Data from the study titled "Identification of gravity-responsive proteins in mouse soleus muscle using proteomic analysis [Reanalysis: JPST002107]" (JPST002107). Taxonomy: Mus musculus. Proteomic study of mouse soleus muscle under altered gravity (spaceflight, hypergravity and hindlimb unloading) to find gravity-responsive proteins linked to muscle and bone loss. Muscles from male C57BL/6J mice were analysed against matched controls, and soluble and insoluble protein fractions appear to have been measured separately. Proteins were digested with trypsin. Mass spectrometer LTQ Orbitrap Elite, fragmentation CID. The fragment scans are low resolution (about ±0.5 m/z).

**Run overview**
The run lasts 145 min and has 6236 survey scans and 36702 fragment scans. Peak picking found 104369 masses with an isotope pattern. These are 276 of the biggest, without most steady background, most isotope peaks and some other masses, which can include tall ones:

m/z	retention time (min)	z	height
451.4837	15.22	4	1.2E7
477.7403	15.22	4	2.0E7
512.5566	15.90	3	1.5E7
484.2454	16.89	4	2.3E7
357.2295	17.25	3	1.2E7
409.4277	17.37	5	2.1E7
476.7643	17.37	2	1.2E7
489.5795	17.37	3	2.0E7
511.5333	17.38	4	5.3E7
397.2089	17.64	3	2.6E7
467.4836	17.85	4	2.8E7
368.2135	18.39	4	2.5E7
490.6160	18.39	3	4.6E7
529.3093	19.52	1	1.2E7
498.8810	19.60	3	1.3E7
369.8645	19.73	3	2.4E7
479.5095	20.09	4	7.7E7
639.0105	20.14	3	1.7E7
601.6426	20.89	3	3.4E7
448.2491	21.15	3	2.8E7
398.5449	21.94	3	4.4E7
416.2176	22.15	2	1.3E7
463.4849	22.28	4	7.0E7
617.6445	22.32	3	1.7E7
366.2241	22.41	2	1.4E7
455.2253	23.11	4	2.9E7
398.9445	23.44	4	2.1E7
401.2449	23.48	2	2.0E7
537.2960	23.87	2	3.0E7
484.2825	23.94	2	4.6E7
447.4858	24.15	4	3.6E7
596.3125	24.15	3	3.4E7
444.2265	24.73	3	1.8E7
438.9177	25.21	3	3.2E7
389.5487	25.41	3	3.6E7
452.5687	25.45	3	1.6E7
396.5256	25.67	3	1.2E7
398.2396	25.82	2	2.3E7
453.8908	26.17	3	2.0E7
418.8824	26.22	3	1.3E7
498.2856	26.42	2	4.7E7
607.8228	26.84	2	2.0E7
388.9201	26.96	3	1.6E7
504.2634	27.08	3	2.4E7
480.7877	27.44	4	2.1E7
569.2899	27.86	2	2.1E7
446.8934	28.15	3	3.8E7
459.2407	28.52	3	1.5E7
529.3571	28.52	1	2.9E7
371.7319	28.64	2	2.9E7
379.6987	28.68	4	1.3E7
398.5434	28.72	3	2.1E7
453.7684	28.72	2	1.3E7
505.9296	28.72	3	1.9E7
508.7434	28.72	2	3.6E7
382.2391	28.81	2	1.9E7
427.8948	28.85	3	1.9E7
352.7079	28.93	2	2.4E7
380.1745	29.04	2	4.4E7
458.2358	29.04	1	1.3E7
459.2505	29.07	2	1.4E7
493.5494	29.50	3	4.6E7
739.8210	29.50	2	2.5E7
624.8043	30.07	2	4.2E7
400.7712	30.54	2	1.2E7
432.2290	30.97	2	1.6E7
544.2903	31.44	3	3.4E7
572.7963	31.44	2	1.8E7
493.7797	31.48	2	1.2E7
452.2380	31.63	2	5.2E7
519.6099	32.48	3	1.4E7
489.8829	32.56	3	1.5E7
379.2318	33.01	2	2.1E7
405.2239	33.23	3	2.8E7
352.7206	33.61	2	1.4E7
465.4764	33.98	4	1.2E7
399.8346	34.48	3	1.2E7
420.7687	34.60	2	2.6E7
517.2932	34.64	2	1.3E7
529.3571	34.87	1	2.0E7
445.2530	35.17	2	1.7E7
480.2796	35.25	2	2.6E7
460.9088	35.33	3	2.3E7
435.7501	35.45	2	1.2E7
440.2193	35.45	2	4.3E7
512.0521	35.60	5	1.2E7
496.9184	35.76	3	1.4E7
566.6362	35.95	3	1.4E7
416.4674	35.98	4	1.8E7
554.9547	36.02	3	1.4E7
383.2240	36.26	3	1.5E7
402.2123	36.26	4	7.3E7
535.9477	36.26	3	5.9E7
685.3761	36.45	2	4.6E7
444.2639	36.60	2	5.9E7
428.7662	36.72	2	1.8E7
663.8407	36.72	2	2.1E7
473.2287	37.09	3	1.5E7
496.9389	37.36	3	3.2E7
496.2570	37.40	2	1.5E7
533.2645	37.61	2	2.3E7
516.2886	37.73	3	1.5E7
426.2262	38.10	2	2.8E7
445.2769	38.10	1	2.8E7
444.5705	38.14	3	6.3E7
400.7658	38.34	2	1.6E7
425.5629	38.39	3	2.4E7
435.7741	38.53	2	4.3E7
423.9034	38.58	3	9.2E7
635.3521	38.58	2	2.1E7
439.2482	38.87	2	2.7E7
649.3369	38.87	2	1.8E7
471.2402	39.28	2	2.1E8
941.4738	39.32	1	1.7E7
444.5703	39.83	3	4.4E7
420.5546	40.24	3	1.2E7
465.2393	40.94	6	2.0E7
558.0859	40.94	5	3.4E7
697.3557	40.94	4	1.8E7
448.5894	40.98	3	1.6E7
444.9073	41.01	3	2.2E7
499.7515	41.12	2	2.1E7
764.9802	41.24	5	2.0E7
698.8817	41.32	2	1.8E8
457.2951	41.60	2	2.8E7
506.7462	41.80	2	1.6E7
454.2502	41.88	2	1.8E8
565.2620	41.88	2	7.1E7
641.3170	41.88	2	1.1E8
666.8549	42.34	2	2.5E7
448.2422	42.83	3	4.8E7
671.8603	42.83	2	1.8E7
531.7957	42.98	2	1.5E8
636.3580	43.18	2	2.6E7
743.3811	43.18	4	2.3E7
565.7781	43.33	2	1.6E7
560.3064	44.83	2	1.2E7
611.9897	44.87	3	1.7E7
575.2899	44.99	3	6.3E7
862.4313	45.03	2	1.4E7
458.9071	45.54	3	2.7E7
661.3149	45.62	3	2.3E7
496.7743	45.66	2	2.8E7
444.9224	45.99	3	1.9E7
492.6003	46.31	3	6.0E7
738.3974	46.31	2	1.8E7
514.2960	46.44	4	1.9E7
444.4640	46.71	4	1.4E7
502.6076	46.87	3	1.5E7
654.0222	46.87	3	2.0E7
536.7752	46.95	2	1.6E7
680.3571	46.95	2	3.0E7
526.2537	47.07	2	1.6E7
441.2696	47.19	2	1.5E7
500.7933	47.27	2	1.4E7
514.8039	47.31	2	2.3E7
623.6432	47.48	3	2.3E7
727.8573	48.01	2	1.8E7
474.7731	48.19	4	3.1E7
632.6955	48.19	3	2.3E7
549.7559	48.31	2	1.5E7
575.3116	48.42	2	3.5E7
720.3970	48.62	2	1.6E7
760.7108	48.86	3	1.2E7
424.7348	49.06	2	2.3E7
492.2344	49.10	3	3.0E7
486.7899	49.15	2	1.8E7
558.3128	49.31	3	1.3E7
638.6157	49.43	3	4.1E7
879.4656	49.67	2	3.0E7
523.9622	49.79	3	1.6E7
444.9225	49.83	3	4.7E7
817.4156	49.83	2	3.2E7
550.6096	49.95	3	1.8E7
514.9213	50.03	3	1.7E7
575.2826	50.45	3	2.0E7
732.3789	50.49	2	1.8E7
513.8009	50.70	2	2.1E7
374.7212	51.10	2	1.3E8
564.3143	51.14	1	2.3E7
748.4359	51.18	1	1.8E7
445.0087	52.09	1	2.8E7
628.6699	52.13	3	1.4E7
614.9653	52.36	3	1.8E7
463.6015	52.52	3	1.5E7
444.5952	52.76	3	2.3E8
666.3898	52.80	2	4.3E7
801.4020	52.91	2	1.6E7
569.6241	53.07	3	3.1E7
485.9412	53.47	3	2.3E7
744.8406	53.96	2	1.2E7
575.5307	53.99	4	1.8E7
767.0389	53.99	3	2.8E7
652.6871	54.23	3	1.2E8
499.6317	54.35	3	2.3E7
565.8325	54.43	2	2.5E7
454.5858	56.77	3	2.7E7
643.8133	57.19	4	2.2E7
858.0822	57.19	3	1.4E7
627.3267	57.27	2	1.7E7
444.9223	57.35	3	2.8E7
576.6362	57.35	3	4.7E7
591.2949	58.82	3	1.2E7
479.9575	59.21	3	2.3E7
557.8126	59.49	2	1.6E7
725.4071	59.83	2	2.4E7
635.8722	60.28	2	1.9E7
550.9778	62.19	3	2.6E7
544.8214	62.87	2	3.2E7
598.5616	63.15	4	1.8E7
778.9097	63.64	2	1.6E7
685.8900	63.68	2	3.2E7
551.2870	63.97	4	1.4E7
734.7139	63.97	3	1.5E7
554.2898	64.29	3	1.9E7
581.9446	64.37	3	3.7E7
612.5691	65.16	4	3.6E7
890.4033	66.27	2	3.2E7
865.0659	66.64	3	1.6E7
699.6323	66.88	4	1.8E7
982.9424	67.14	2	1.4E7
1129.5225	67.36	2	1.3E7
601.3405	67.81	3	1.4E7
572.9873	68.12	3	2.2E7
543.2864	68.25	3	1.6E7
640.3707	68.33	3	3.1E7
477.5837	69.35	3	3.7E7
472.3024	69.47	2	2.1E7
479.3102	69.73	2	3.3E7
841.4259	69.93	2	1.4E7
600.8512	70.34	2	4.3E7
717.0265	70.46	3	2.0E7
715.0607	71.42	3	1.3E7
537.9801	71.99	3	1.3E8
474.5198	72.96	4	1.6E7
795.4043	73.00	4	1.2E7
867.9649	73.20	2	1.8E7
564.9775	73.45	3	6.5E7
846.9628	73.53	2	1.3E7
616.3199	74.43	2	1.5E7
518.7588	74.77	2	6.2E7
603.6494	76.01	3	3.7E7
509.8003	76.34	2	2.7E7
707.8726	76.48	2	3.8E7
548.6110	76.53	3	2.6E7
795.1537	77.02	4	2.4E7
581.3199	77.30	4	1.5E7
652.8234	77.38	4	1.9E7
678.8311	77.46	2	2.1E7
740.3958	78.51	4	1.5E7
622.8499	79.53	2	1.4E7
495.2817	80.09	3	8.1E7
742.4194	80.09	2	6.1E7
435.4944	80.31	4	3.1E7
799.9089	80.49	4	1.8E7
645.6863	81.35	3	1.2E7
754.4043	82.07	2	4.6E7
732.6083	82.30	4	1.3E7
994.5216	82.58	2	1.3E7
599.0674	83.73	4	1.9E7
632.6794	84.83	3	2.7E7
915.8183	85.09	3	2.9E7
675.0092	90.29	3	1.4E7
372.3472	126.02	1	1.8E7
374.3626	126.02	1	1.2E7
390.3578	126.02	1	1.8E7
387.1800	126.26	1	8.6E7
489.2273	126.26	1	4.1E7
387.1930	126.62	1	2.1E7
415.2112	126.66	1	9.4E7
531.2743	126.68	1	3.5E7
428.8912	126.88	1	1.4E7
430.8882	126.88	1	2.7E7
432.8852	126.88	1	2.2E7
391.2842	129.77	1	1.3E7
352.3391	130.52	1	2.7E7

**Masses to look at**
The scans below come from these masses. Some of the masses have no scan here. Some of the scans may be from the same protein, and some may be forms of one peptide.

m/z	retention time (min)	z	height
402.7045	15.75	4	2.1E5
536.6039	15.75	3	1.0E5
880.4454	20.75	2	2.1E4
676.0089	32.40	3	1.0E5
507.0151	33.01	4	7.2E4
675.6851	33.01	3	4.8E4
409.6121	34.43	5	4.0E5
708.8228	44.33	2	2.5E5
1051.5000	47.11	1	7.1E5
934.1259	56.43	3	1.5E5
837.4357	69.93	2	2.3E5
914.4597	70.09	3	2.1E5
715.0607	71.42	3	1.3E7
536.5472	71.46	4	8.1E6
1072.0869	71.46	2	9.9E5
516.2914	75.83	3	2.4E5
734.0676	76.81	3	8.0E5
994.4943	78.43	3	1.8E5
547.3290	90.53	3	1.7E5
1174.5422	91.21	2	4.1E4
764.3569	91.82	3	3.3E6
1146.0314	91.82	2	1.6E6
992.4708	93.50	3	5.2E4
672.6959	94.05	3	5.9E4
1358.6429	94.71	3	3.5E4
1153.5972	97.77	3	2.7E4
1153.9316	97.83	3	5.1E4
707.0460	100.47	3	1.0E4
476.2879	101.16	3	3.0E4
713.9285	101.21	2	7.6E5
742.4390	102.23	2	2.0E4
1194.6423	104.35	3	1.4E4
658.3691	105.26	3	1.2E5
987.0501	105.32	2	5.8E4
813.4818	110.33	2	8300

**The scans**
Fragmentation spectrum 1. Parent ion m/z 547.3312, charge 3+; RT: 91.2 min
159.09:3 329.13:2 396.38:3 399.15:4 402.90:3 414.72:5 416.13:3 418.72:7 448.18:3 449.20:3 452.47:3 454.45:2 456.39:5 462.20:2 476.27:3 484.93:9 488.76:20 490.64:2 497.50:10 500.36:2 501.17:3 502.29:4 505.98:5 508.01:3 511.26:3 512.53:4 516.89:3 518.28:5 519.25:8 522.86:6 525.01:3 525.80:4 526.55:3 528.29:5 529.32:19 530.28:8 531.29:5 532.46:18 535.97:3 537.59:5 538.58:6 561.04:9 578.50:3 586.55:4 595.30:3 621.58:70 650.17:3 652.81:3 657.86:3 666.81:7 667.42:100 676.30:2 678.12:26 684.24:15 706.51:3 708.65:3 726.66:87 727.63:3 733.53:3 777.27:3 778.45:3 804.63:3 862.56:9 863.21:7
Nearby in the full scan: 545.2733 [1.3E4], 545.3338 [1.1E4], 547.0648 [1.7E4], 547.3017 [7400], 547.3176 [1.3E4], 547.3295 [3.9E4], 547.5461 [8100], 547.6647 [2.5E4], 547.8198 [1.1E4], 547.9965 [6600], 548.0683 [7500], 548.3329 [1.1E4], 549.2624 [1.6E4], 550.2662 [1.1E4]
Proposed peptides:
1) (cam)-MPIPVIQAFGILKR (0.70)
2) M(cam)PIPVIQAFGILKR (0.20)
The peaks do not settle the modification site.
From: Fumarate hydratase, mitochondrial (Fh, P97807)
Assigned peaks for the leading candidate: y_13^3 at 484.93 | b_9-H2O^2 or b_9-NH3^2 at 519.25 | y_4 at 529.32 | y_4 M+1 at 530.28 | b_5 at 595.30 | y_11^2 at 621.58 | y_12^2 at 678.12 | y_13^2 at 726.66 | y_7 at 804.63

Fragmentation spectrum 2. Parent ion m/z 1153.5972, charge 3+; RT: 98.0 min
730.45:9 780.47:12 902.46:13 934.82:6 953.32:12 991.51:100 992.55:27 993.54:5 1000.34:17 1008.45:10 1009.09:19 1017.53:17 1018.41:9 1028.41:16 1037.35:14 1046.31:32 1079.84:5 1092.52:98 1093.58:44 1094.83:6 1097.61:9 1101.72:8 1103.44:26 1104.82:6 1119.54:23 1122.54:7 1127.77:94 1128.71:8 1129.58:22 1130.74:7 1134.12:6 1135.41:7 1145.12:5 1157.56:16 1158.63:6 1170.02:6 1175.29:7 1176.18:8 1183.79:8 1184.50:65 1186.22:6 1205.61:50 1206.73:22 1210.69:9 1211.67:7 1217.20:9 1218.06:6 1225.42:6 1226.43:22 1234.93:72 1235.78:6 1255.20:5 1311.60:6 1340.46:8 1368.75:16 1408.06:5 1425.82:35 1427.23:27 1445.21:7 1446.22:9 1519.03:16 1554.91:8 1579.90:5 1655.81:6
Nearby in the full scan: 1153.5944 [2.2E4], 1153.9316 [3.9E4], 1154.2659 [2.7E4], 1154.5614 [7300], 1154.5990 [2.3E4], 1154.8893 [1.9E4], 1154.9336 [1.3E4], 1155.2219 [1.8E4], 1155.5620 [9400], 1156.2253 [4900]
Proposed peptides:
1) INSQRPFNAEPPPELLTEGYITPNPIFFTR (0.90)
From: Sulfite oxidase, mitochondrial (Suox, Q8R086)
Assigned peaks: y_6 at 780.47 | b_16^2 at 902.46 | b_17^2 at 953.32 | y_8 at 991.51 | y_8 M+1 at 992.55 | b_18-H2O^2 at 1008.45 | b_18^2 at 1017.53 | b_9 at 1028.41 | b_19^2 at 1046.31 | y_9 at 1092.52 | y_9 M+1 at 1093.58 | y_19^2 at 1103.44 | b_20^2 at 1127.77 | a_10 at 1129.58 | b_10 at 1157.56 | b_10 M+1 at 1158.63 | b_21^2 at 1184.50 | y_10 at 1205.61 | y_10 M+1 at 1206.73 | b_22^2 at 1234.93 | b_24^2 at 1340.46 | y_11 at 1368.75 | y_12 at 1425.82 | b_26^2 at 1445.21 | b_27^2 at 1519.03 | y_13 at 1554.91 | y_14 at 1655.81

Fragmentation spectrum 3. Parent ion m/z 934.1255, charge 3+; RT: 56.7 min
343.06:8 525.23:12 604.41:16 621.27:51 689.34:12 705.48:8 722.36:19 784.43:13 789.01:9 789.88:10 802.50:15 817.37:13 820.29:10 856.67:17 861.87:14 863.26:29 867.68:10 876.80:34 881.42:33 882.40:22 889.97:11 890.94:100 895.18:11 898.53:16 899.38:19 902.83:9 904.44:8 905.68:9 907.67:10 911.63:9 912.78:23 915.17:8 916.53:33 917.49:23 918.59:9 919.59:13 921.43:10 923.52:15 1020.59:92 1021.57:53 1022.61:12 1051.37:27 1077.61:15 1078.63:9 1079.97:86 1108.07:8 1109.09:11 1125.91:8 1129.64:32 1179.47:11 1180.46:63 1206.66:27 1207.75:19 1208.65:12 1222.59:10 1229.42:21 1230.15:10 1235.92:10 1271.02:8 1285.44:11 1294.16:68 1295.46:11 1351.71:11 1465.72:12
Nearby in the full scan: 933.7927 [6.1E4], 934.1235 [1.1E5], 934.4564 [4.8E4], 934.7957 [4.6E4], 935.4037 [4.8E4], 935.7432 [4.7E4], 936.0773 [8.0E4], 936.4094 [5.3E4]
Proposed peptides:
1) GVEVTVGHEQEEGGK(cm)WPYAGTAEAIK (0.25)
From: Glutamine amidotransferase-like class 1 domain-containing protein 3, mitochondrial (Gatd3, Q9D172), if the peptide is right
Assigned peaks: y_7 at 689.34 | b_15-H2O^2 at 789.01 | b_16^2 at 890.94 | y_9 at 923.52 | y_10 at 1020.59 | y_10 M+1 at 1021.57 | y_19^2 at 1079.97 | y_11 at 1206.66 | y_11 M+1 at 1207.75 | b_23^2 at 1235.92 | b_24^2 at 1271.02 | b_13 at 1351.71

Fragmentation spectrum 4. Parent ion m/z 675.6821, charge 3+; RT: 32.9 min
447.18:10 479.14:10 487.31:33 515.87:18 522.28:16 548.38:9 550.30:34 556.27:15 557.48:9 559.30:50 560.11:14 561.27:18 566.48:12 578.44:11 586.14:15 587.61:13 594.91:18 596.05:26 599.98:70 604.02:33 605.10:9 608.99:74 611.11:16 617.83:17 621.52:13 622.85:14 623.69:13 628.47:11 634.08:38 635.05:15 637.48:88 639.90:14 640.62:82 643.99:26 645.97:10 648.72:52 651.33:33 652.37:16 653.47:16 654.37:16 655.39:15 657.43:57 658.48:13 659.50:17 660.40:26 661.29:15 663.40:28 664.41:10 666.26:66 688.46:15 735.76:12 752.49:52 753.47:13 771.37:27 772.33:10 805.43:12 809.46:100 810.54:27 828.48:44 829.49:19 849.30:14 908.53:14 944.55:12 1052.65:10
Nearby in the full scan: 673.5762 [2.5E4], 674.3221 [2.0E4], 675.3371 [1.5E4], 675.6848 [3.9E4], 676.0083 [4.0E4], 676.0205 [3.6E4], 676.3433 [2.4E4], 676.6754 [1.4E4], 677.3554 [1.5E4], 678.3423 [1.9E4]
Proposed peptides:
1) HGNRGEPGPAGSVGPVGAVGPR (0.99)
From: Collagen alpha-2(I) chain (Col1a2, Q01149)
Assigned peaks: b_10^2 at 487.31 | b_11^2 at 515.87 | b_5 at 522.28 | y_6 at 556.27 | b_12^2 at 559.30 | b_13-H2O^2 at 599.98 | b_13^2 at 608.99 | y_14^2 or y_20^3 at 611.11 | b_14^2 at 637.48 | b_6 at 651.33 | b_6 M+1 at 652.37 | y_8 at 752.49 | y_8 M+1 at 753.47 | b_8 at 805.43 | y_9 at 809.46 | y_9 M+1 at 810.54 | b_19^2 at 849.30 | y_10 at 908.53 | y_21^2 at 944.55 | y_12 at 1052.65

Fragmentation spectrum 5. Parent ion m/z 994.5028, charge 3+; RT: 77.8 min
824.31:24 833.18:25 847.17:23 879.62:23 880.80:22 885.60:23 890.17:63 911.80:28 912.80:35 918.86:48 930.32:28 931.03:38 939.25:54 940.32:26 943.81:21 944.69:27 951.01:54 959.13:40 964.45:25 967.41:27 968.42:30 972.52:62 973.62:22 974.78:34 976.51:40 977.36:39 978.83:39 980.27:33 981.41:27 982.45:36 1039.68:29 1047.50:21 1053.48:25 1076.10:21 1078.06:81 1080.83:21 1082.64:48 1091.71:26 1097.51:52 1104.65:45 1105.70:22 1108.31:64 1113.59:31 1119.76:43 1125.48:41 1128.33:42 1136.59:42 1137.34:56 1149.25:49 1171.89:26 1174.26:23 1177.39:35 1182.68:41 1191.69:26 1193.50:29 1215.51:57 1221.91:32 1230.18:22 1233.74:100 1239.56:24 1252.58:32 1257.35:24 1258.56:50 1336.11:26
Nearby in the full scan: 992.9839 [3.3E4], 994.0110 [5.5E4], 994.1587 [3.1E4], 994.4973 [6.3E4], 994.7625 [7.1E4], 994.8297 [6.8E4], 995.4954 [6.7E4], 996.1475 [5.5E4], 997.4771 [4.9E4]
Proposed peptides: no reliable match

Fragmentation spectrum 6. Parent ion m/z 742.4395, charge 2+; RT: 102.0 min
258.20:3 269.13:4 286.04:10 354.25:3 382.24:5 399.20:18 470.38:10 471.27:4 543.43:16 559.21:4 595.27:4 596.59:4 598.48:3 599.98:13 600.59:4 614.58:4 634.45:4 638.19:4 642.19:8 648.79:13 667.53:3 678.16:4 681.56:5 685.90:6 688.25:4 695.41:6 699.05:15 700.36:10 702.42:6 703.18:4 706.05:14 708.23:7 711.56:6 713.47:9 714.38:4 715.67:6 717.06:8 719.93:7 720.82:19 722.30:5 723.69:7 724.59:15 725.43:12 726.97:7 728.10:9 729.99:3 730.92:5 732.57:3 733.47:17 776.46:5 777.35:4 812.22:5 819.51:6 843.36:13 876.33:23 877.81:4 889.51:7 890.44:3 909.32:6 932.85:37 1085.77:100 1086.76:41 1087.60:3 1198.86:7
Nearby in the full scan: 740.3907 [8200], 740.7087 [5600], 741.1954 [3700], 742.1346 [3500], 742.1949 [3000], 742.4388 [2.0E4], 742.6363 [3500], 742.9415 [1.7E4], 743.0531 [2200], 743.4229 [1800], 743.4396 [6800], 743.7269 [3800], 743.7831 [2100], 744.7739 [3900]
Proposed peptides:
1) (cam)-MPIPVIQAFGILK (0.25)
2) M(cam)PIPVIQAFGILK (0.10)
The peaks do not settle the modification site.
From: Fumarate hydratase, mitochondrial (Fh, P97807), if the peptide is right
Assigned peaks for the leading candidate: a_2 at 258.20 | b_2 at 286.04 | b_3 at 399.20 | y_10^2 at 543.43 | b_5 at 595.27 | y_11^2 at 599.98 | prec-H2O^2 at 733.47 | y_7 at 776.46 | b_7-NH3 at 819.51 | y_10 at 1085.77 | y_10 M+1 at 1086.76 | y_11 at 1198.86

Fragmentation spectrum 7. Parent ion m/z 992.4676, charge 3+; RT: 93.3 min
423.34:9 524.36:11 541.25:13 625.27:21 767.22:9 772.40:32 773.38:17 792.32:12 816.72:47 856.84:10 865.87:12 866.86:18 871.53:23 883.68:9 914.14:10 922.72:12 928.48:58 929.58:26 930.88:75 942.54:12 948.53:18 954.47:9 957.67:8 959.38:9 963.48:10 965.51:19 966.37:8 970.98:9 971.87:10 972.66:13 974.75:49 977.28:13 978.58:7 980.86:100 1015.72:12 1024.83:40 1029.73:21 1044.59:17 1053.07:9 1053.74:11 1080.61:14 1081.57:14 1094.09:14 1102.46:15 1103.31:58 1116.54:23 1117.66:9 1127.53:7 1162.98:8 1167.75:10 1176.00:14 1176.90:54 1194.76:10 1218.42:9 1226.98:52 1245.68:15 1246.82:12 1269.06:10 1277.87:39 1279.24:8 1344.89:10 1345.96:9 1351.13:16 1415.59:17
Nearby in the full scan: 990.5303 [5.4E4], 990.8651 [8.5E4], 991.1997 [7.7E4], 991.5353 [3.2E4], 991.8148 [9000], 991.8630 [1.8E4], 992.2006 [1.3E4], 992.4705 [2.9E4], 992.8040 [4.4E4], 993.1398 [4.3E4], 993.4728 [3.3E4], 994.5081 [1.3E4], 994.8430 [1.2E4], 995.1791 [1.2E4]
Proposed peptides:
1) DPTNIKWGEAGAEYVVESTGVFTTM(ox)EK (0.99)
From: Glyceraldehyde-3-phosphate dehydrogenase (Gapdh, P16858)
Assigned peaks: y_3 at 423.34 | y_4 at 524.36 | b_5 at 541.25 | y_5 at 625.27 | b_14^2 at 767.22 | y_6 at 772.40 | y_6 M+1 at 773.38 | b_15^2 at 816.72 | b_16^2 at 865.87 | y_7 at 871.53 | y_8 at 928.48 | y_8 M+1 at 929.58 | b_17^2 at 930.88 | y_26^3 at 954.47 | b_19-H2O^2 at 1015.72 | b_19^2 at 1024.83 | y_9 at 1029.73 | b_20^2 at 1053.07 | b_21^2 at 1102.46 | y_10 at 1116.54 | y_10 M+1 at 1117.66 | b_22^2 at 1176.00 | b_23^2 at 1226.98 | y_11 at 1245.68 | y_11 M+1 at 1246.82 | b_25^2 at 1351.13 | b_26^2 at 1415.59

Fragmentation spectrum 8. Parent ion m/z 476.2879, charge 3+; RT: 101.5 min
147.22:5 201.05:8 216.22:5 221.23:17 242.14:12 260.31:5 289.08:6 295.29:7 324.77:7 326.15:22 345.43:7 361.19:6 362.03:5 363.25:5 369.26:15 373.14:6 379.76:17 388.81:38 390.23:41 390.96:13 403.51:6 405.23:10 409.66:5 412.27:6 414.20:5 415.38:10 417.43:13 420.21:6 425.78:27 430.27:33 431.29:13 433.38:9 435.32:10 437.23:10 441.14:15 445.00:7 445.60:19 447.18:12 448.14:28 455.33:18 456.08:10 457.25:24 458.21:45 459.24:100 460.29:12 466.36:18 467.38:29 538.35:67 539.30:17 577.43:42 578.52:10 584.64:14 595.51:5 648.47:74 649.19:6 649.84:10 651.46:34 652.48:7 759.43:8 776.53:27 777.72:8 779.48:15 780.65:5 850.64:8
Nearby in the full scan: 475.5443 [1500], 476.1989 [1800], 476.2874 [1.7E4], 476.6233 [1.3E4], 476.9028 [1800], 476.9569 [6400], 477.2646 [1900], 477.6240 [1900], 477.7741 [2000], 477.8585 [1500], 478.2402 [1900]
Proposed peptides:
1) MPIPVIQAFGILK (0.99)
From: Fumarate hydratase, mitochondrial (Fh, P97807)
Assigned peaks: y_1 at 147.22 | y_2 at 260.31 | y_6^2 at 324.77 | b_6^2 at 326.15 | y_7^2 at 388.81 | b_7^2 at 390.23 | y_4-H2O at 412.27 | b_8^2 at 425.78 | y_4 at 430.27 | y_4 M+1 at 431.29 | y_8^2 at 445.60 | b_5 at 538.35 | b_5 M+1 at 539.30 | y_5 at 577.43 | y_5 M+1 at 578.52 | b_11^2 at 584.64 | y_6 or y_12^2 at 648.47 | b_6 at 651.46 | b_6 M+1 at 652.48 | y_7 at 776.53 | y_7 M+1 at 777.72 | b_7 at 779.48 | b_7 M+1 at 780.65 | b_8 at 850.64

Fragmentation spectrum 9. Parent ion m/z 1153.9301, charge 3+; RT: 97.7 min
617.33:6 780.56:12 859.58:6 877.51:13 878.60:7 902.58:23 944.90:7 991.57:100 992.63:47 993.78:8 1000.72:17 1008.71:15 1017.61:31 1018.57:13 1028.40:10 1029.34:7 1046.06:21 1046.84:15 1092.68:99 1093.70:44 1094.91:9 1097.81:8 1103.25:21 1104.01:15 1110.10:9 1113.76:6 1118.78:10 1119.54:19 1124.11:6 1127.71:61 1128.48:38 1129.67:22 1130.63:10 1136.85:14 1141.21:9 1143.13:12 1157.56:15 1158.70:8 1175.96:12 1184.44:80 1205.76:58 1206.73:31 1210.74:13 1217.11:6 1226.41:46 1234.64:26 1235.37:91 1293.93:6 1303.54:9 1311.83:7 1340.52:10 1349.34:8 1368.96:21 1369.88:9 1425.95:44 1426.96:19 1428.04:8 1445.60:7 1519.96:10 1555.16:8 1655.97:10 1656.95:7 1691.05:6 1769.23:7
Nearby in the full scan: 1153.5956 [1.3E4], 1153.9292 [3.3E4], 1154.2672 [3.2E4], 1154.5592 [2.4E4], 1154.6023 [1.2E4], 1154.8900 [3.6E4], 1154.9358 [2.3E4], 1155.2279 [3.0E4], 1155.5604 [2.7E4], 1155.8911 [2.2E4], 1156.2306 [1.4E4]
Proposed peptides:
1) INSQRPFNAEPPPELLTEGYITPNPIFFTR as its M+1 isotope (0.90)
From: Sulfite oxidase, mitochondrial (Suox, Q8R086)
Assigned peaks: y_6 at 780.56 | y_7-NH3 at 877.51 | y_7-NH3 M+1 at 878.60 | b_16^2 at 902.58 | y_8 at 991.57 | y_8 M+1 at 992.63 | b_18-H2O^2 at 1008.71 | b_18^2 at 1017.61 | y_9 at 1092.68 | y_9 M+1 at 1093.70 | y_19^2 at 1103.25 | b_20-H2O^2 at 1118.78 | b_20^2 at 1127.71 | b_10 at 1157.56 | b_10 M+1 at 1158.70 | b_21^2 at 1184.44 | y_10 at 1205.76 | y_10 M+1 at 1206.73 | b_22^2 at 1234.64 | b_24^2 at 1340.52 | y_11 at 1368.96 | y_11 M+1 at 1369.88 | y_12 at 1425.95 | y_12 M+1 at 1426.96 | b_26^2 at 1445.60 | y_14 at 1655.97 | y_14 M+1 at 1656.95 | b_15 at 1691.05 | y_15 at 1769.23

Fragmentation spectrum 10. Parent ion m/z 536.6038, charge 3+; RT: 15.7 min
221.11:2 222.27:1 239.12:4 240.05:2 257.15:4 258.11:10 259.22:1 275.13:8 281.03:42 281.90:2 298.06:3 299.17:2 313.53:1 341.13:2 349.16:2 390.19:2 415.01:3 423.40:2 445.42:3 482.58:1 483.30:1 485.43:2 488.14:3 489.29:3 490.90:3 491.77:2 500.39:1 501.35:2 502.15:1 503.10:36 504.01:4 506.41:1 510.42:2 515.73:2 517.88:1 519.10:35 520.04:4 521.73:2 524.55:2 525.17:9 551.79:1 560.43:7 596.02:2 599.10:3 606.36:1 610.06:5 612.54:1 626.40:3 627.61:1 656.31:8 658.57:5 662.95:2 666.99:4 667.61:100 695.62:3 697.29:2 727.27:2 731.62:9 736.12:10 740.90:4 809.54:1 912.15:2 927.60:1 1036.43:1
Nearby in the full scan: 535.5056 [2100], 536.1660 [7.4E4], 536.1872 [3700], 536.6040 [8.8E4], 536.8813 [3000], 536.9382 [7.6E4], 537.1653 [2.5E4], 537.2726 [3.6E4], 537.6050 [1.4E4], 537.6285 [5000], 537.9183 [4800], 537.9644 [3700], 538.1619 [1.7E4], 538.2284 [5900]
Proposed peptides:
1) HC(cam)VKGVTEAHVDQK (0.99)
From: Glutamine amidotransferase-like class 1 domain-containing protein 3, mitochondrial (Gatd3, Q9D172)
Assigned peaks: y_2-H2O at 257.15 | y_2-NH3 at 258.11 | y_2 at 275.13 | b_2 at 298.06 | y_4 at 489.29 | b_4 at 525.17 | b_10^2 at 560.43 | b_11^2 at 610.06 | y_5 at 626.40 | b_12^2 at 667.61 | b_13^2 at 731.62 | y_13^2 at 736.12

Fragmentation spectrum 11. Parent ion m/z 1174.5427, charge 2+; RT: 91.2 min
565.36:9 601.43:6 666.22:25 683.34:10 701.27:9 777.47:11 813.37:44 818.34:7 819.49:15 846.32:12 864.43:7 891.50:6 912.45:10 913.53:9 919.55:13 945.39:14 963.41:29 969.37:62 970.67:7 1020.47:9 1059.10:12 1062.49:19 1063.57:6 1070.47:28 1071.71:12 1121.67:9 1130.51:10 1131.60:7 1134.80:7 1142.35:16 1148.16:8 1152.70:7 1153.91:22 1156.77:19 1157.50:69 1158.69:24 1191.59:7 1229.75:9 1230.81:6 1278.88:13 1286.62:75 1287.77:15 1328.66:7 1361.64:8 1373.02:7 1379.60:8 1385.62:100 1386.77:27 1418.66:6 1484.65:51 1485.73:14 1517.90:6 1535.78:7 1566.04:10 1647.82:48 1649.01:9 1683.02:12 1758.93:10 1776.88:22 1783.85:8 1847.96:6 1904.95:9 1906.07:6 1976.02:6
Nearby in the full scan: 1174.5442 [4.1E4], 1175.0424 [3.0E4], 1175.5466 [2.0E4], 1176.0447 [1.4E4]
Proposed peptides:
1) WGEAGAEYVVESTGVFTTME(cam)K (0.35)
2) WGEAGAEYVVESTGVFTTM(cam)EK (0.30)
3) WGEAGAEYVVESTGVFTTMEK(cam) (0.10)
The peaks do not settle the modification site.
From: Glyceraldehyde-3-phosphate dehydrogenase (Gapdh, P16858), if the peptide is right
Assigned peaks for the leading candidate: y_4 at 565.36 | y_5 at 666.22 | b_7-H2O at 683.34 | b_7 at 701.27 | y_6 at 813.37 | b_8-H2O at 846.32 | b_8 at 864.43 | y_7 at 912.45 | b_9-H2O at 945.39 | b_9 at 963.41 | y_8 at 969.37 | b_10 at 1062.49 | b_10 M+1 at 1063.57 | y_9 at 1070.47 | y_10 at 1157.50 | y_10 M+1 at 1158.69 | b_11 at 1191.59 | y_11 at 1286.62 | y_11 M+1 at 1287.77 | b_13-H2O at 1361.64 | b_13 at 1379.60 | y_12 at 1385.62 | y_12 M+1 at 1386.77 | b_14-H2O at 1418.66 | y_13 at 1484.65 | y_13 M+1 at 1485.73 | b_15 at 1535.78 | y_14 at 1647.82 | y_14 M+1 at 1649.01 | y_15 at 1776.88 | b_17 at 1783.85 | y_16 at 1847.96 | y_17 at 1904.95 | y_17 M+1 at 1906.07 | y_18 at 1976.02

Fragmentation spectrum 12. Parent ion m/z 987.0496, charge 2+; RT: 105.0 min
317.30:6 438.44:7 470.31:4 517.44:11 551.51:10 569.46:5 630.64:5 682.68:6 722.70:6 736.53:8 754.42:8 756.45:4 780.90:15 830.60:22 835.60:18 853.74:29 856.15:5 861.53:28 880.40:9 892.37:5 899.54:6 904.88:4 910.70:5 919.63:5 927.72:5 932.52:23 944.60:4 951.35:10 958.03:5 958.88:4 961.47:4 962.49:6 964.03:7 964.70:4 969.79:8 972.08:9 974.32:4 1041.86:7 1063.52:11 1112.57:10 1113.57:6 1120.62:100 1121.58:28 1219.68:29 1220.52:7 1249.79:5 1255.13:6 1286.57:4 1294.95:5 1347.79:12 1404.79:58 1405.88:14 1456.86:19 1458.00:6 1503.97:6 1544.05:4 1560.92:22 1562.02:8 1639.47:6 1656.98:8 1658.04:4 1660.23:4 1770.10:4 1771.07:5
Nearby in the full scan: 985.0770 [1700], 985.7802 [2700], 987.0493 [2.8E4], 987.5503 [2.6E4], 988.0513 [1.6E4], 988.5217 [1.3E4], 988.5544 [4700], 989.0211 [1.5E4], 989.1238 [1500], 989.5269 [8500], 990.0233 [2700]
Proposed peptides:
1) ITVVGVGQVGMAC(cam)AISILGK (0.99)
From: L-lactate dehydrogenase B chain (Ldhb, P16125)
Assigned peaks: y_3 at 317.30 | b_5 at 470.31 | y_5 at 517.44 | b_6-H2O at 551.51 | b_6 at 569.46 | y_6 at 630.64 | b_8-H2O at 736.53 | b_8 at 754.42 | y_16^2 at 780.90 | y_17^2 at 830.60 | b_9-H2O at 835.60 | b_9 at 853.74 | y_8 at 861.53 | y_18^2 at 880.40 | b_10 at 910.70 | y_9 at 932.52 | b_11 at 1041.86 | y_10 at 1063.52 | b_12 at 1112.57 | b_12 M+1 at 1113.57 | y_11 at 1120.62 | y_11 M+1 at 1121.58 | y_12 at 1219.68 | y_12 M+1 at 1220.52 | y_13 at 1347.79 | y_14 at 1404.79 | y_14 M+1 at 1405.88 | b_15 at 1456.86 | b_15 M+1 at 1458.00 | y_15 at 1503.97 | y_16 at 1560.92 | y_16 M+1 at 1562.02 | b_17 at 1656.98 | b_17 M+1 at 1658.04 | b_18 at 1770.10 | b_18 M+1 at 1771.07

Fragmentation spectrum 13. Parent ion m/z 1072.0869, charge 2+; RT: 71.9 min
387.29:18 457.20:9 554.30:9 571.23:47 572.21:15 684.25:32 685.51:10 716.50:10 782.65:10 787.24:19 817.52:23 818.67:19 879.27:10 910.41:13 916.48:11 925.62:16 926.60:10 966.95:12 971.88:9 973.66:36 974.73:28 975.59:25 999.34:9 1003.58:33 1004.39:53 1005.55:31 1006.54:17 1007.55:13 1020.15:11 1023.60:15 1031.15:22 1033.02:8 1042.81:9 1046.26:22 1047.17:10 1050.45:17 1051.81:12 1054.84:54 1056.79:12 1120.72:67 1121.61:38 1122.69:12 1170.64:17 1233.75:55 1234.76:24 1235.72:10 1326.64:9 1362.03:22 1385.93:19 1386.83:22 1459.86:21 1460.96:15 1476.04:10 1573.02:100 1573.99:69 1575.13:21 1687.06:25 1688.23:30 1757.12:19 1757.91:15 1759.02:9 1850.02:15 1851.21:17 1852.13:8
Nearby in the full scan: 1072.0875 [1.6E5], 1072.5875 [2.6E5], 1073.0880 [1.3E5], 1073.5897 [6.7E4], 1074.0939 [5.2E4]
Proposed peptides:
1) HGVYNPNKIFGVTTLDIVR (0.99)
From: Malate dehydrogenase, mitochondrial (Mdh2, P08249)
Assigned peaks: y_3 at 387.29 | b_4 at 457.20 | b_5-NH3 at 554.30 | b_5 at 571.23 | b_5 M+1 at 572.21 | y_6 at 716.50 | y_14^2 at 787.24 | y_7 at 817.52 | b_16^2 at 879.27 | b_8 at 910.41 | y_8 at 916.48 | y_16^2 at 925.62 | y_9 at 973.66 | y_18^2 at 1003.58 | b_9 at 1023.60 | y_10 at 1120.72 | y_10 M+1 at 1121.61 | b_10 at 1170.64 | y_11 at 1233.75 | y_11 M+1 at 1234.76 | b_12 at 1326.64 | y_12 at 1362.03 | y_13 at 1476.04 | y_14 at 1573.02 | y_14 M+1 at 1573.99 | y_15 at 1687.06 | y_15 M+1 at 1688.23 | b_16 at 1757.12 | y_16 at 1850.02 | y_16 M+1 at 1851.21

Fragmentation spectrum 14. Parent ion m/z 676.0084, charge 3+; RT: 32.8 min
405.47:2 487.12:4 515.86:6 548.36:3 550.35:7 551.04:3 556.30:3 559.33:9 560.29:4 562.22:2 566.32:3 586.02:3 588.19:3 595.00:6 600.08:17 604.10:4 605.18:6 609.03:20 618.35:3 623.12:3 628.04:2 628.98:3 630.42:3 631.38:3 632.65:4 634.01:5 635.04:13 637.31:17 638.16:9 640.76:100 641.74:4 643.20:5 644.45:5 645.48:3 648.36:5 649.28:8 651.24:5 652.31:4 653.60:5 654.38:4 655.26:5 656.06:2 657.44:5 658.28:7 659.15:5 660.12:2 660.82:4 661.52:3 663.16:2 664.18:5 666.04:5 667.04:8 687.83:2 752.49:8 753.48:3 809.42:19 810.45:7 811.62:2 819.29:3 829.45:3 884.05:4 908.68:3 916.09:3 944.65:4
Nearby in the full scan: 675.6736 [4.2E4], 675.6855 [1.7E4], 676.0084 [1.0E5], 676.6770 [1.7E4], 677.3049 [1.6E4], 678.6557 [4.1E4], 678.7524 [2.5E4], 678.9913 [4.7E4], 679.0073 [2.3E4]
Proposed peptides:
1) HGNRGEPGPAGSVGPVGAVGPR as its M+1 isotope (0.20)
2) HGN(deam)RGEPGPAGSVGPVGAVGPR (0.05)
From: Collagen alpha-2(I) chain (Col1a2, Q01149), if the peptide is right
Assigned peaks for the leading candidate: y_6 at 556.30 | b_12^2 at 559.33 | b_13^2 at 609.03 | b_14^2 or y_7-H2O at 637.31 | b_6 at 651.24 | y_8 or y_17^2 at 752.49 | y_9 at 809.42 | y_9 M+1 at 810.45

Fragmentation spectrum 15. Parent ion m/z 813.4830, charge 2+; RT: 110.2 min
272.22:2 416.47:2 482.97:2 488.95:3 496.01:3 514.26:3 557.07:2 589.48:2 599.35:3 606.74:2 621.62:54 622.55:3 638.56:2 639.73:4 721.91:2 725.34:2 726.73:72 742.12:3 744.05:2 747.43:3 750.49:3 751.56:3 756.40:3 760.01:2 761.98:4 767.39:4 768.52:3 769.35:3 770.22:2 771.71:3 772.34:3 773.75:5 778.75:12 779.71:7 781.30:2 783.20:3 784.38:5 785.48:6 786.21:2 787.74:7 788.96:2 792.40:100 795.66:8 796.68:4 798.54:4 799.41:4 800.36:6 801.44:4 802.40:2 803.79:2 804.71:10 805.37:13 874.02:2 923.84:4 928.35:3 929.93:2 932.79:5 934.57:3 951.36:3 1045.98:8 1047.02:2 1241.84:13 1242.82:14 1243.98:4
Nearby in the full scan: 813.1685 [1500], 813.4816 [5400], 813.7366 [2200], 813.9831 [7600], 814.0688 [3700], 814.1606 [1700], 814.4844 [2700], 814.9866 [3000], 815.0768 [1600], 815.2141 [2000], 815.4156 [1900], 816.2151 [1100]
Proposed peptides:
1) (carb)-MPIPVIQAFGILKR (0.85)
From: Fumarate hydratase, mitochondrial (Fh, P97807)
Assigned peaks: b_2 at 272.22 | y_3 at 416.47 | y_11^2 at 621.62 | y_13^2 or b_13^2 at 726.73 | y_7-NH3 at 787.74 | y_8 at 932.79 | y_9 at 1045.98 | y_9 M+1 at 1047.02 | y_11 at 1241.84

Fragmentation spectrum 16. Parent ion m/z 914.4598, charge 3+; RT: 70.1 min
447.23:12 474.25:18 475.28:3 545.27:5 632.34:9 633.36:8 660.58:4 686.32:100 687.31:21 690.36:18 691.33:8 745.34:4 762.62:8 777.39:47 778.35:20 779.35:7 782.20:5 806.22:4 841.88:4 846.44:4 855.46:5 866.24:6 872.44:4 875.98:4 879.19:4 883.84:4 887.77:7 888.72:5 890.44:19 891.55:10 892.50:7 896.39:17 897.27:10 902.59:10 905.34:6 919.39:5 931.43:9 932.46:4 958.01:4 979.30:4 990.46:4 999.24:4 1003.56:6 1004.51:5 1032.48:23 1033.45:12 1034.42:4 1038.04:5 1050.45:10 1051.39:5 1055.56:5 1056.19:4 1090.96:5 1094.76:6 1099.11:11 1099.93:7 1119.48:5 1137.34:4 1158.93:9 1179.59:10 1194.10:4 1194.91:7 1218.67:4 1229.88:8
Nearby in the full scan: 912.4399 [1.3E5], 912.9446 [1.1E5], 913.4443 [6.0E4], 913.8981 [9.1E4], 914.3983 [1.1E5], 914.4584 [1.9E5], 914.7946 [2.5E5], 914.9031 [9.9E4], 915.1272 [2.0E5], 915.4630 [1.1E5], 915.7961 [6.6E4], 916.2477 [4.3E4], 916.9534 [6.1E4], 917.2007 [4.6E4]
Proposed peptides:
1) IAVAAQNC(cam)YKVTN(deam)GAFTGEISPGMIK (0.90)
From: Triosephosphate isomerase (Tpi1, P17751)
Assigned peaks: y_5 at 545.27 | y_6 at 632.34 | y_19-H2O^3 or y_19-NH3^3 at 686.32 | y_7 at 745.34 | y_15^2 at 762.62 | b_16^2 at 855.46 | y_17^2 at 875.98 | y_9 at 931.43 | y_9 M+1 at 932.46 | y_10 at 1032.48 | y_10 M+1 at 1033.45 | b_20^2 at 1055.56 | b_21^2 at 1099.11 | b_10 at 1119.48 | y_21^2 at 1158.93 | y_11 at 1179.59 | y_22^2 at 1194.10 | b_11 at 1218.67

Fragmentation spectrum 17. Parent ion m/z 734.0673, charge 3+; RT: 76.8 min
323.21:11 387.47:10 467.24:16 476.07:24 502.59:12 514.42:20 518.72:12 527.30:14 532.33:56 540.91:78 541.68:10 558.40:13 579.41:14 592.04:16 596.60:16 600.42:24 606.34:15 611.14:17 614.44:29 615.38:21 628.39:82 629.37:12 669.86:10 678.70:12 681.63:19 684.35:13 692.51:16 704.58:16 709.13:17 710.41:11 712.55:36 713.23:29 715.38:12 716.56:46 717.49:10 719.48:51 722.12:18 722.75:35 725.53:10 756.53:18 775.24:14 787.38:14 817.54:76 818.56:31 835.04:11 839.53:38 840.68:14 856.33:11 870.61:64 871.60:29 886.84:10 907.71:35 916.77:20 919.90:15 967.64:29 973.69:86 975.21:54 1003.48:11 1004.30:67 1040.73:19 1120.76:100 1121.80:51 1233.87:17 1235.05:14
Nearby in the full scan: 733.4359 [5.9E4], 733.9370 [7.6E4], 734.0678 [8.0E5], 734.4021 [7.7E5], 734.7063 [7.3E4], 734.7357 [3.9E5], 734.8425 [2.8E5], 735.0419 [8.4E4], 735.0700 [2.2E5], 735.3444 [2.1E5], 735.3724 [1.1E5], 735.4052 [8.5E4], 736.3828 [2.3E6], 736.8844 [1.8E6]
Against scan 13, this peptide measures about 57.02 Da heavier. Shared peaks include that scan's y_3, y_6, y_7, y_9, y_10, y_11 and y_14^2. Moved by the same mass, divided by the ion's charge: scan 13's b_4 to 514.42, b_5 to 628.39, b_8 to 967.64, b_16^2 to 907.71.
Proposed peptides:
1) (cam)-HGVYNPNKIFGVTTLDIVR (0.55)
2) H(cam)GVYNPNKIFGVTTLDIVR (0.35)
The peaks do not settle the modification site.
From: Malate dehydrogenase, mitochondrial (Mdh2, P08249)
Assigned peaks for the leading candidate: a_3 at 323.21 | y_3 at 387.47 | b_4 at 514.42 | b_9^2 at 540.91 | a_5 at 600.42 | b_10^2 at 614.44 | b_5 at 628.39 | b_5 M+1 at 629.37 | y_12^2 at 681.63 | b_12^2 at 692.51 | y_6 at 716.56 | y_6 M+1 at 717.49 | b_6 at 725.53 | y_14^2 at 787.38 | y_7 at 817.54 | y_7 M+1 at 818.56 | b_7 at 839.53 | b_7 M+1 at 840.68 | b_16^2 at 907.71 | y_8 or y_16-H2O^2 at 916.77 | b_8 at 967.64 | y_9 at 973.69 | y_17^2 at 975.21 | y_10 at 1120.76 | y_10 M+1 at 1121.80 | y_11 at 1233.87 | y_11 M+1 at 1235.05

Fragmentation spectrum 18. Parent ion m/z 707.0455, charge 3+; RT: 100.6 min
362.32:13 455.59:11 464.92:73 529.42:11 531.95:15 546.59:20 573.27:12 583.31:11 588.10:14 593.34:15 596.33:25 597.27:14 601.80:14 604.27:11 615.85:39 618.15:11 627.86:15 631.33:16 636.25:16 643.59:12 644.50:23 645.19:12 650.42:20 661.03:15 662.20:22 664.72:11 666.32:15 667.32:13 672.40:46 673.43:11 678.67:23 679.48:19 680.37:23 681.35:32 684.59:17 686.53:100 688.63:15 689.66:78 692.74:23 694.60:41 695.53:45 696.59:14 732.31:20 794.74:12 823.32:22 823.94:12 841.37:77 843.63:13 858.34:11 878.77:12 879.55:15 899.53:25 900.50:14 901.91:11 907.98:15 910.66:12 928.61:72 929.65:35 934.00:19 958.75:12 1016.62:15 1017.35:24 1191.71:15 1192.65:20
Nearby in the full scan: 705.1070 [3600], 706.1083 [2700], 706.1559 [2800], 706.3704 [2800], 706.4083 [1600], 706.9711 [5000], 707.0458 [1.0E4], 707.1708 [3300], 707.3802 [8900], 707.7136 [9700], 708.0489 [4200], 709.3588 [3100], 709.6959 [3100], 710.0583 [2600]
Proposed peptides:
1) DWSKVVLAYEPVWAIGTGK (0.99)
From: Triosephosphate isomerase (Tpi1, P17751)
Assigned peaks: y_4 at 362.32 | y_9^2 at 464.92 | y_10^2 or y_6-NH3 at 529.42 | b_9^2 at 531.95 | b_10^2 at 596.33 | b_11^2 at 645.19 | b_12^2 at 694.60 | y_7 at 732.31 | b_14^2 at 823.32 | b_15^2 at 879.55 | b_8 at 899.53 | b_8 M+1 at 900.50 | b_16^2 at 907.98 | y_9 at 928.61 | y_9 M+1 at 929.65 | b_17^2 at 958.75 | b_10 at 1191.71

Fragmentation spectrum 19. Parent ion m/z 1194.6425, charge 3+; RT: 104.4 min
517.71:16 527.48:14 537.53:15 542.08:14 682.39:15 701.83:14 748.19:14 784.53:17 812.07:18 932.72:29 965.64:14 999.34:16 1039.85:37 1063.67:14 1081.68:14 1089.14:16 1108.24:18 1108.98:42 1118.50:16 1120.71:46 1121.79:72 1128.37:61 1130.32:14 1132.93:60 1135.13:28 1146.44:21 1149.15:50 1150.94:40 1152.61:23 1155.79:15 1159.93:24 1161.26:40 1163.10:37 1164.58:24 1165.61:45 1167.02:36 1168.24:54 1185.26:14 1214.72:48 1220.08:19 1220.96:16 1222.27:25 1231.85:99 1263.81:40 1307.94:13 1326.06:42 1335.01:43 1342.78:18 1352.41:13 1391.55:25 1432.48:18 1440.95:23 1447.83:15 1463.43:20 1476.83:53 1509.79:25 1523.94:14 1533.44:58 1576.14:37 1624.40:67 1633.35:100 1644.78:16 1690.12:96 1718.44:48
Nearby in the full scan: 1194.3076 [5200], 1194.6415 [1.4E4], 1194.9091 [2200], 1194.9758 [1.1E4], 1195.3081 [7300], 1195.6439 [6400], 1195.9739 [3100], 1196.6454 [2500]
Proposed peptides:
1) LIASVADDEAAVPN(deam)NKITVVGVGQVGMAC(cam)AISILGK (0.40)
2) LIASVADDEAAVPNNKITVVGVGQ(deam)VGMAC(cam)AISILGK (0.25)
3) LIASVADDEAAVPNN(deam)KITVVGVGQVGMAC(cam)AISILGK (0.15)
The peaks do not settle the modification site.
From: L-lactate dehydrogenase B chain (Ldhb, P16125)
Assigned peaks for the leading candidate: y_9 at 932.72 | b_21^2 at 1039.85 | y_10 at 1063.67 | y_22^2 at 1108.24 | b_23^2 at 1118.50 | y_11 at 1120.71 | b_12 at 1155.79 | y_23^2 at 1165.61 | b_25^2 at 1231.85 | y_25^2 at 1263.81 | b_27^2 at 1326.06 | y_27^2 at 1335.01 | b_28-H2O^2 at 1352.41 | b_29-H2O^2 at 1432.48 | y_29-H2O^2 at 1447.83 | b_30^2 at 1476.83 | b_31^2 at 1533.44 | b_33-H2O^2 at 1624.40 | b_33^2 at 1633.35 | b_34^2 at 1690.12 | b_35^2 at 1718.44

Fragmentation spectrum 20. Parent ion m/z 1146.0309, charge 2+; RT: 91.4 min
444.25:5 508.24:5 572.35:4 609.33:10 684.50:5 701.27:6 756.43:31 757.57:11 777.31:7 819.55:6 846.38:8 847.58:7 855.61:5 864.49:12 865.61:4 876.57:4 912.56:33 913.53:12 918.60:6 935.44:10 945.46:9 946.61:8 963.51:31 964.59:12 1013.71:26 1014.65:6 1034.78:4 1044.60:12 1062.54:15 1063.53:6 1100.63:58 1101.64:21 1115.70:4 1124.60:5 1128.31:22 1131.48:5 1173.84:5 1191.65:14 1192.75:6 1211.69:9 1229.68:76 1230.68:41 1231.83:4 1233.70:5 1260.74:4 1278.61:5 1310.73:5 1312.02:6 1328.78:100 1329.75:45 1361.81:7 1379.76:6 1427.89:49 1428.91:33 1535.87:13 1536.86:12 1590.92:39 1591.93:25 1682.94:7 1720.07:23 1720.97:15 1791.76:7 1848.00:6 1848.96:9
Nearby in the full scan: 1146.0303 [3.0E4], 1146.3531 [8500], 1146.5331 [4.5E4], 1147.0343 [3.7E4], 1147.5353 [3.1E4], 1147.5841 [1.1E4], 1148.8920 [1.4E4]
Proposed peptides:
1) WGEAGAEYVVESTGVFTTMEK (0.99)
From: Glyceraldehyde-3-phosphate dehydrogenase (Gapdh, P16858)
Assigned peaks: b_4 at 444.25 | y_4 at 508.24 | b_6 at 572.35 | y_5 at 609.33 | b_7 at 701.27 | y_6 at 756.43 | y_6 M+1 at 757.57 | b_8-H2O at 846.38 | y_7 at 855.61 | b_8 at 864.49 | b_8 M+1 at 865.61 | y_8 at 912.56 | y_8 M+1 at 913.53 | a_9 at 935.44 | b_9-H2O at 945.46 | b_9 at 963.51 | b_9 M+1 at 964.59 | y_9 at 1013.71 | y_9 M+1 at 1014.65 | b_10-H2O at 1044.60 | b_10 at 1062.54 | b_10 M+1 at 1063.53 | y_10 at 1100.63 | y_10 M+1 at 1101.64 | b_11 at 1191.65 | b_11 M+1 at 1192.75 | y_11-H2O at 1211.69 | y_11 at 1229.68 | y_11 M+1 at 1230.68 | b_12-H2O at 1260.74 | b_12 at 1278.61 | y_12-H2O at 1310.73 | y_12 at 1328.78 | y_12 M+1 at 1329.75 | b_13-H2O at 1361.81 | b_13 at 1379.76 | y_13 at 1427.89 | y_13 M+1 at 1428.91 | b_15 at 1535.87 | b_15 M+1 at 1536.86 | y_14 at 1590.92 | y_14 M+1 at 1591.93 | b_16 at 1682.94 | y_15 at 1720.07 | y_15 M+1 at 1720.97 | y_17 at 1848.00 | y_17 M+1 at 1848.96

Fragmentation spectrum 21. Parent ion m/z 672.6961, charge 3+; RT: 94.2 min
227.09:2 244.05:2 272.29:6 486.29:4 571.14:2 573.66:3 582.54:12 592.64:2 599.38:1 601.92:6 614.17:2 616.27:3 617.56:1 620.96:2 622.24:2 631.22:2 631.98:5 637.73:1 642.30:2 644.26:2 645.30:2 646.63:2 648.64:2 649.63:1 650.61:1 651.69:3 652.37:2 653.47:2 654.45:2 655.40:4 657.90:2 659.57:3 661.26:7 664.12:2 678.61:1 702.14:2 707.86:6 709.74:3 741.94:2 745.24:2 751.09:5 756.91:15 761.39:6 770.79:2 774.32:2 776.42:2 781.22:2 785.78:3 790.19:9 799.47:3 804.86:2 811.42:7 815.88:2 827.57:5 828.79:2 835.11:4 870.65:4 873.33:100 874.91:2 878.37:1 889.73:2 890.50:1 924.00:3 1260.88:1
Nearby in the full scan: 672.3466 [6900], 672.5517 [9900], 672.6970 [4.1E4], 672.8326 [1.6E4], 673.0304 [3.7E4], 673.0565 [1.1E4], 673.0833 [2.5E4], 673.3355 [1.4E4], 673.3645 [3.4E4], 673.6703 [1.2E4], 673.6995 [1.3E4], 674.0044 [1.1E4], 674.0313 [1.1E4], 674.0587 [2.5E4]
Proposed peptides:
1) (cam)-ITPFEEKMIAEAIPELK (0.70)
From: Malate dehydrogenase, mitochondrial (Mdh2, P08249), if the peptide is right
Assigned peaks: b_2 at 272.29 | y_4 at 486.29 | y_15^3 or y_5-NH3 at 582.54 | b_5 at 645.30 | y_6-H2O at 652.37 | y_6-NH3 at 653.47 | b_12^2 at 709.74 | y_13^2 at 751.09 | b_13-H2O^2 at 756.91 | y_7 at 799.47 | y_8 at 870.65 | y_15^2 at 873.33

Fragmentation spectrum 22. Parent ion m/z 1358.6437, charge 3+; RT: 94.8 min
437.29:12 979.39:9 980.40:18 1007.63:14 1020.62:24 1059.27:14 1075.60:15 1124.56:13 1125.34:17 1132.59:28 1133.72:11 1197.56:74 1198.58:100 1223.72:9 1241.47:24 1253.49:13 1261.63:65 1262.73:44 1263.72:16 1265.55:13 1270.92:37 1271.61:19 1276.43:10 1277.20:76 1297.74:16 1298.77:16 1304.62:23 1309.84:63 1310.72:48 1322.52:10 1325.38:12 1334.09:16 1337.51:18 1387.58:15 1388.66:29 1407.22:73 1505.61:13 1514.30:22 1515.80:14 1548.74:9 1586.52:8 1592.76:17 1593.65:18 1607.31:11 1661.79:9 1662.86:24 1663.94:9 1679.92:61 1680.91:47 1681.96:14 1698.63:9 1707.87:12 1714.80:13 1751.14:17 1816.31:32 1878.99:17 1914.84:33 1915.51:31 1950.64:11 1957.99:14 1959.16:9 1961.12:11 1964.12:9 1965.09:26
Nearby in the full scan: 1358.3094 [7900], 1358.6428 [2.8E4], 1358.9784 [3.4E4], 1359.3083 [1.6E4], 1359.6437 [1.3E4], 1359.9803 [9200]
Proposed peptides:
1) ADDTFEALR(cit)IEPFSSPPELPDVMKPQDSGGSANEQAVQ (0.25)
2) ADDTFEALRIEPFSSPPELPDVMKPQDSGGSANEQAVQ as its M+1 isotope (0.05)
Deamidation and a 13C precursor both add about 1 Da.
From: Elongin-B (Elob, P62869), if the peptide is right
Assigned peaks for the leading candidate: y_19^2 at 979.39 | b_9 at 1020.62 | b_19^2 at 1059.27 | y_23^2 at 1197.56 | y_24^2 at 1241.47 | b_35^3 at 1253.49 | b_36^3 at 1277.20 | y_14 at 1387.58 | b_27-H2O^2 at 1505.61 | b_27^2 at 1514.30 | y_15 at 1515.80 | b_29^2 at 1586.52 | b_15-H2O or y_31^2 at 1662.86 | y_32^2 at 1698.63 | b_33^2 at 1751.14 | b_36^2 at 1914.84 | y_19 at 1957.99 | y_19 M+1 at 1959.16

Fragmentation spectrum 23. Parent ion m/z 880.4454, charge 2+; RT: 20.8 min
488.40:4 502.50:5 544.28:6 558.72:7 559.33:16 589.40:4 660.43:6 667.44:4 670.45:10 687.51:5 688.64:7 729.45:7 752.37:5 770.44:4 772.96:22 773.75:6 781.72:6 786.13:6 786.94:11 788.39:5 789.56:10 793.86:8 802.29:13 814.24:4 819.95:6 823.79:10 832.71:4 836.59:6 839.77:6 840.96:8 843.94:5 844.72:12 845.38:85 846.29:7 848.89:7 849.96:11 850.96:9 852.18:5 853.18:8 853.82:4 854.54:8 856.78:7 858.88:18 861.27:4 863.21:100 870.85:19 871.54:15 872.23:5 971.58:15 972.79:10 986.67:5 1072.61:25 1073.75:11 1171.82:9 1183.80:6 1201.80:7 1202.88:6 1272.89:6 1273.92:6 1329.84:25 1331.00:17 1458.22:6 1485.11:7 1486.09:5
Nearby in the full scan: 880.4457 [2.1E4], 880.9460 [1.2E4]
Proposed peptides:
1) NTSKGTVTGQVQGPEEK (0.99)
From: Acylphosphatase-2 (Acyp2, P56375)
Assigned peaks: b_5 at 488.40 | y_4 at 502.50 | y_5 at 559.33 | b_6 at 589.40 | a_7 at 660.43 | b_7-H2O or y_6-NH3 at 670.45 | y_6 at 687.51 | b_7 at 688.64 | y_15^2 at 772.96 | b_8 at 789.56 | y_16^2 at 823.79 | prec-H2O^2 at 871.54 | y_9 at 971.58 | y_10 at 1072.61 | y_11 at 1171.82 | b_12-H2O at 1183.80 | b_12 at 1201.80 | b_12 M+1 at 1202.88 | y_12 at 1272.89 | y_13 at 1329.84 | y_13 M+1 at 1331.00

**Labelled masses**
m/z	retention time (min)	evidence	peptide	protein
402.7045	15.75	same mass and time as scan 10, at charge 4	HC(cam)VKGVTEAHVDQK	Gatd3
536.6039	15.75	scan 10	HC(cam)VKGVTEAHVDQK	Gatd3
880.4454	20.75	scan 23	NTSKGTVTGQVQGPEEK	Acyp2
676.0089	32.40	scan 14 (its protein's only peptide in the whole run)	HGNRGEPGPAGSVGPVGAVGPR as its M+1 isotope (only a guess)	Col1a2, if the peptide is right (rests on one peptide)
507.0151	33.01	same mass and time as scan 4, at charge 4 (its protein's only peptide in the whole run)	HGNRGEPGPAGSVGPVGAVGPR	Col1a2 (rests on one peptide)
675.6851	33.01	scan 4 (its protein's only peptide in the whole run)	HGNRGEPGPAGSVGPVGAVGPR	Col1a2 (rests on one peptide)
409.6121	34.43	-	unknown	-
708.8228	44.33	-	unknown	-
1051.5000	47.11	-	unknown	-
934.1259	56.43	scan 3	GVEVTVGHEQEEGGK(cm)WPYAGTAEAIK (only a guess)	Gatd3, if the peptide is right
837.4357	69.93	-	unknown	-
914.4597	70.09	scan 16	IAVAAQNC(cam)YKVTN(deam)GAFTGEISPGMIK	Tpi1
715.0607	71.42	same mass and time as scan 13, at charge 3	HGVYNPNKIFGVTTLDIVR	Mdh2
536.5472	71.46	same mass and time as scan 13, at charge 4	HGVYNPNKIFGVTTLDIVR	Mdh2
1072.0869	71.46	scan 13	HGVYNPNKIFGVTTLDIVR	Mdh2
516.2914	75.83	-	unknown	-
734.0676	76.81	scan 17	(cam)-HGVYNPNKIFGVTTLDIVR (site uncertain)	Mdh2
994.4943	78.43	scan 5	unknown	-
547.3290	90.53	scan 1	(cam)-MPIPVIQAFGILKR (site uncertain)	Fh
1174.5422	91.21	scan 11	WGEAGAEYVVESTGVFTTME(cam)K (only a guess)	Gapdh, if the peptide is right
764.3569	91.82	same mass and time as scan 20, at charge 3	WGEAGAEYVVESTGVFTTMEK	Gapdh
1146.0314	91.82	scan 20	WGEAGAEYVVESTGVFTTMEK	Gapdh
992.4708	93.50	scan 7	DPTNIKWGEAGAEYVVESTGVFTTM(ox)EK	Gapdh
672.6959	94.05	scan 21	(cam)-ITPFEEKMIAEAIPELK (uncertain)	Mdh2, if the peptide is right
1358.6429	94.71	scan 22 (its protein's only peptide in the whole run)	ADDTFEALR(cit)IEPFSSPPELPDVMKPQDSGGSANEQAVQ (only a guess)	Elob, if the peptide is right (rests on one peptide)
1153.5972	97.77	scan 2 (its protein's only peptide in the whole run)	INSQRPFNAEPPPELLTEGYITPNPIFFTR	Suox (rests on one peptide)
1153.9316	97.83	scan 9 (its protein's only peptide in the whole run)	INSQRPFNAEPPPELLTEGYITPNPIFFTR as its M+1 isotope	Suox (rests on one peptide)
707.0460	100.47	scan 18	DWSKVVLAYEPVWAIGTGK	Tpi1
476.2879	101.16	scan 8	MPIPVIQAFGILK	Fh
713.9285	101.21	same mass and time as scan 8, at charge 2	MPIPVIQAFGILK	Fh
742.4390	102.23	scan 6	(cam)-MPIPVIQAFGILK (only a guess)	Fh, if the peptide is right
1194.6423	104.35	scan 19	LIASVADDEAAVPN(deam)NKITVVGVGQVGMAC(cam)AISILGK (site uncertain)	Ldhb
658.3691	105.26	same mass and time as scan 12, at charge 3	ITVVGVGQVGMAC(cam)AISILGK	Ldhb
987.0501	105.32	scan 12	ITVVGVGQVGMAC(cam)AISILGK	Ldhb
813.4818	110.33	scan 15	(carb)-MPIPVIQAFGILKR	Fh

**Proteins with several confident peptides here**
- Scans 1, 8 and 15: 2 peptides of Fumarate hydratase, mitochondrial (Fh, P97807). These scans cover residues 85-98 of its 507 residues. Scan 6 may belong here too.
- Scans 7 and 20: 2 peptides of Glyceraldehyde-3-phosphate dehydrogenase (Gapdh, P16858). These scans cover residues 79-105 of its 333 residues. Scan 11 may belong here too.
- Scans 12 and 19: 2 peptides of L-lactate dehydrogenase B chain (Ldhb, P16125). These scans cover residues 8-43 of its 334 residues.
- Scans 16 and 18: 2 peptides of Triosephosphate isomerase (Tpi1, P17751). These scans cover residues 60-85 and 157-175 of its 249 residues.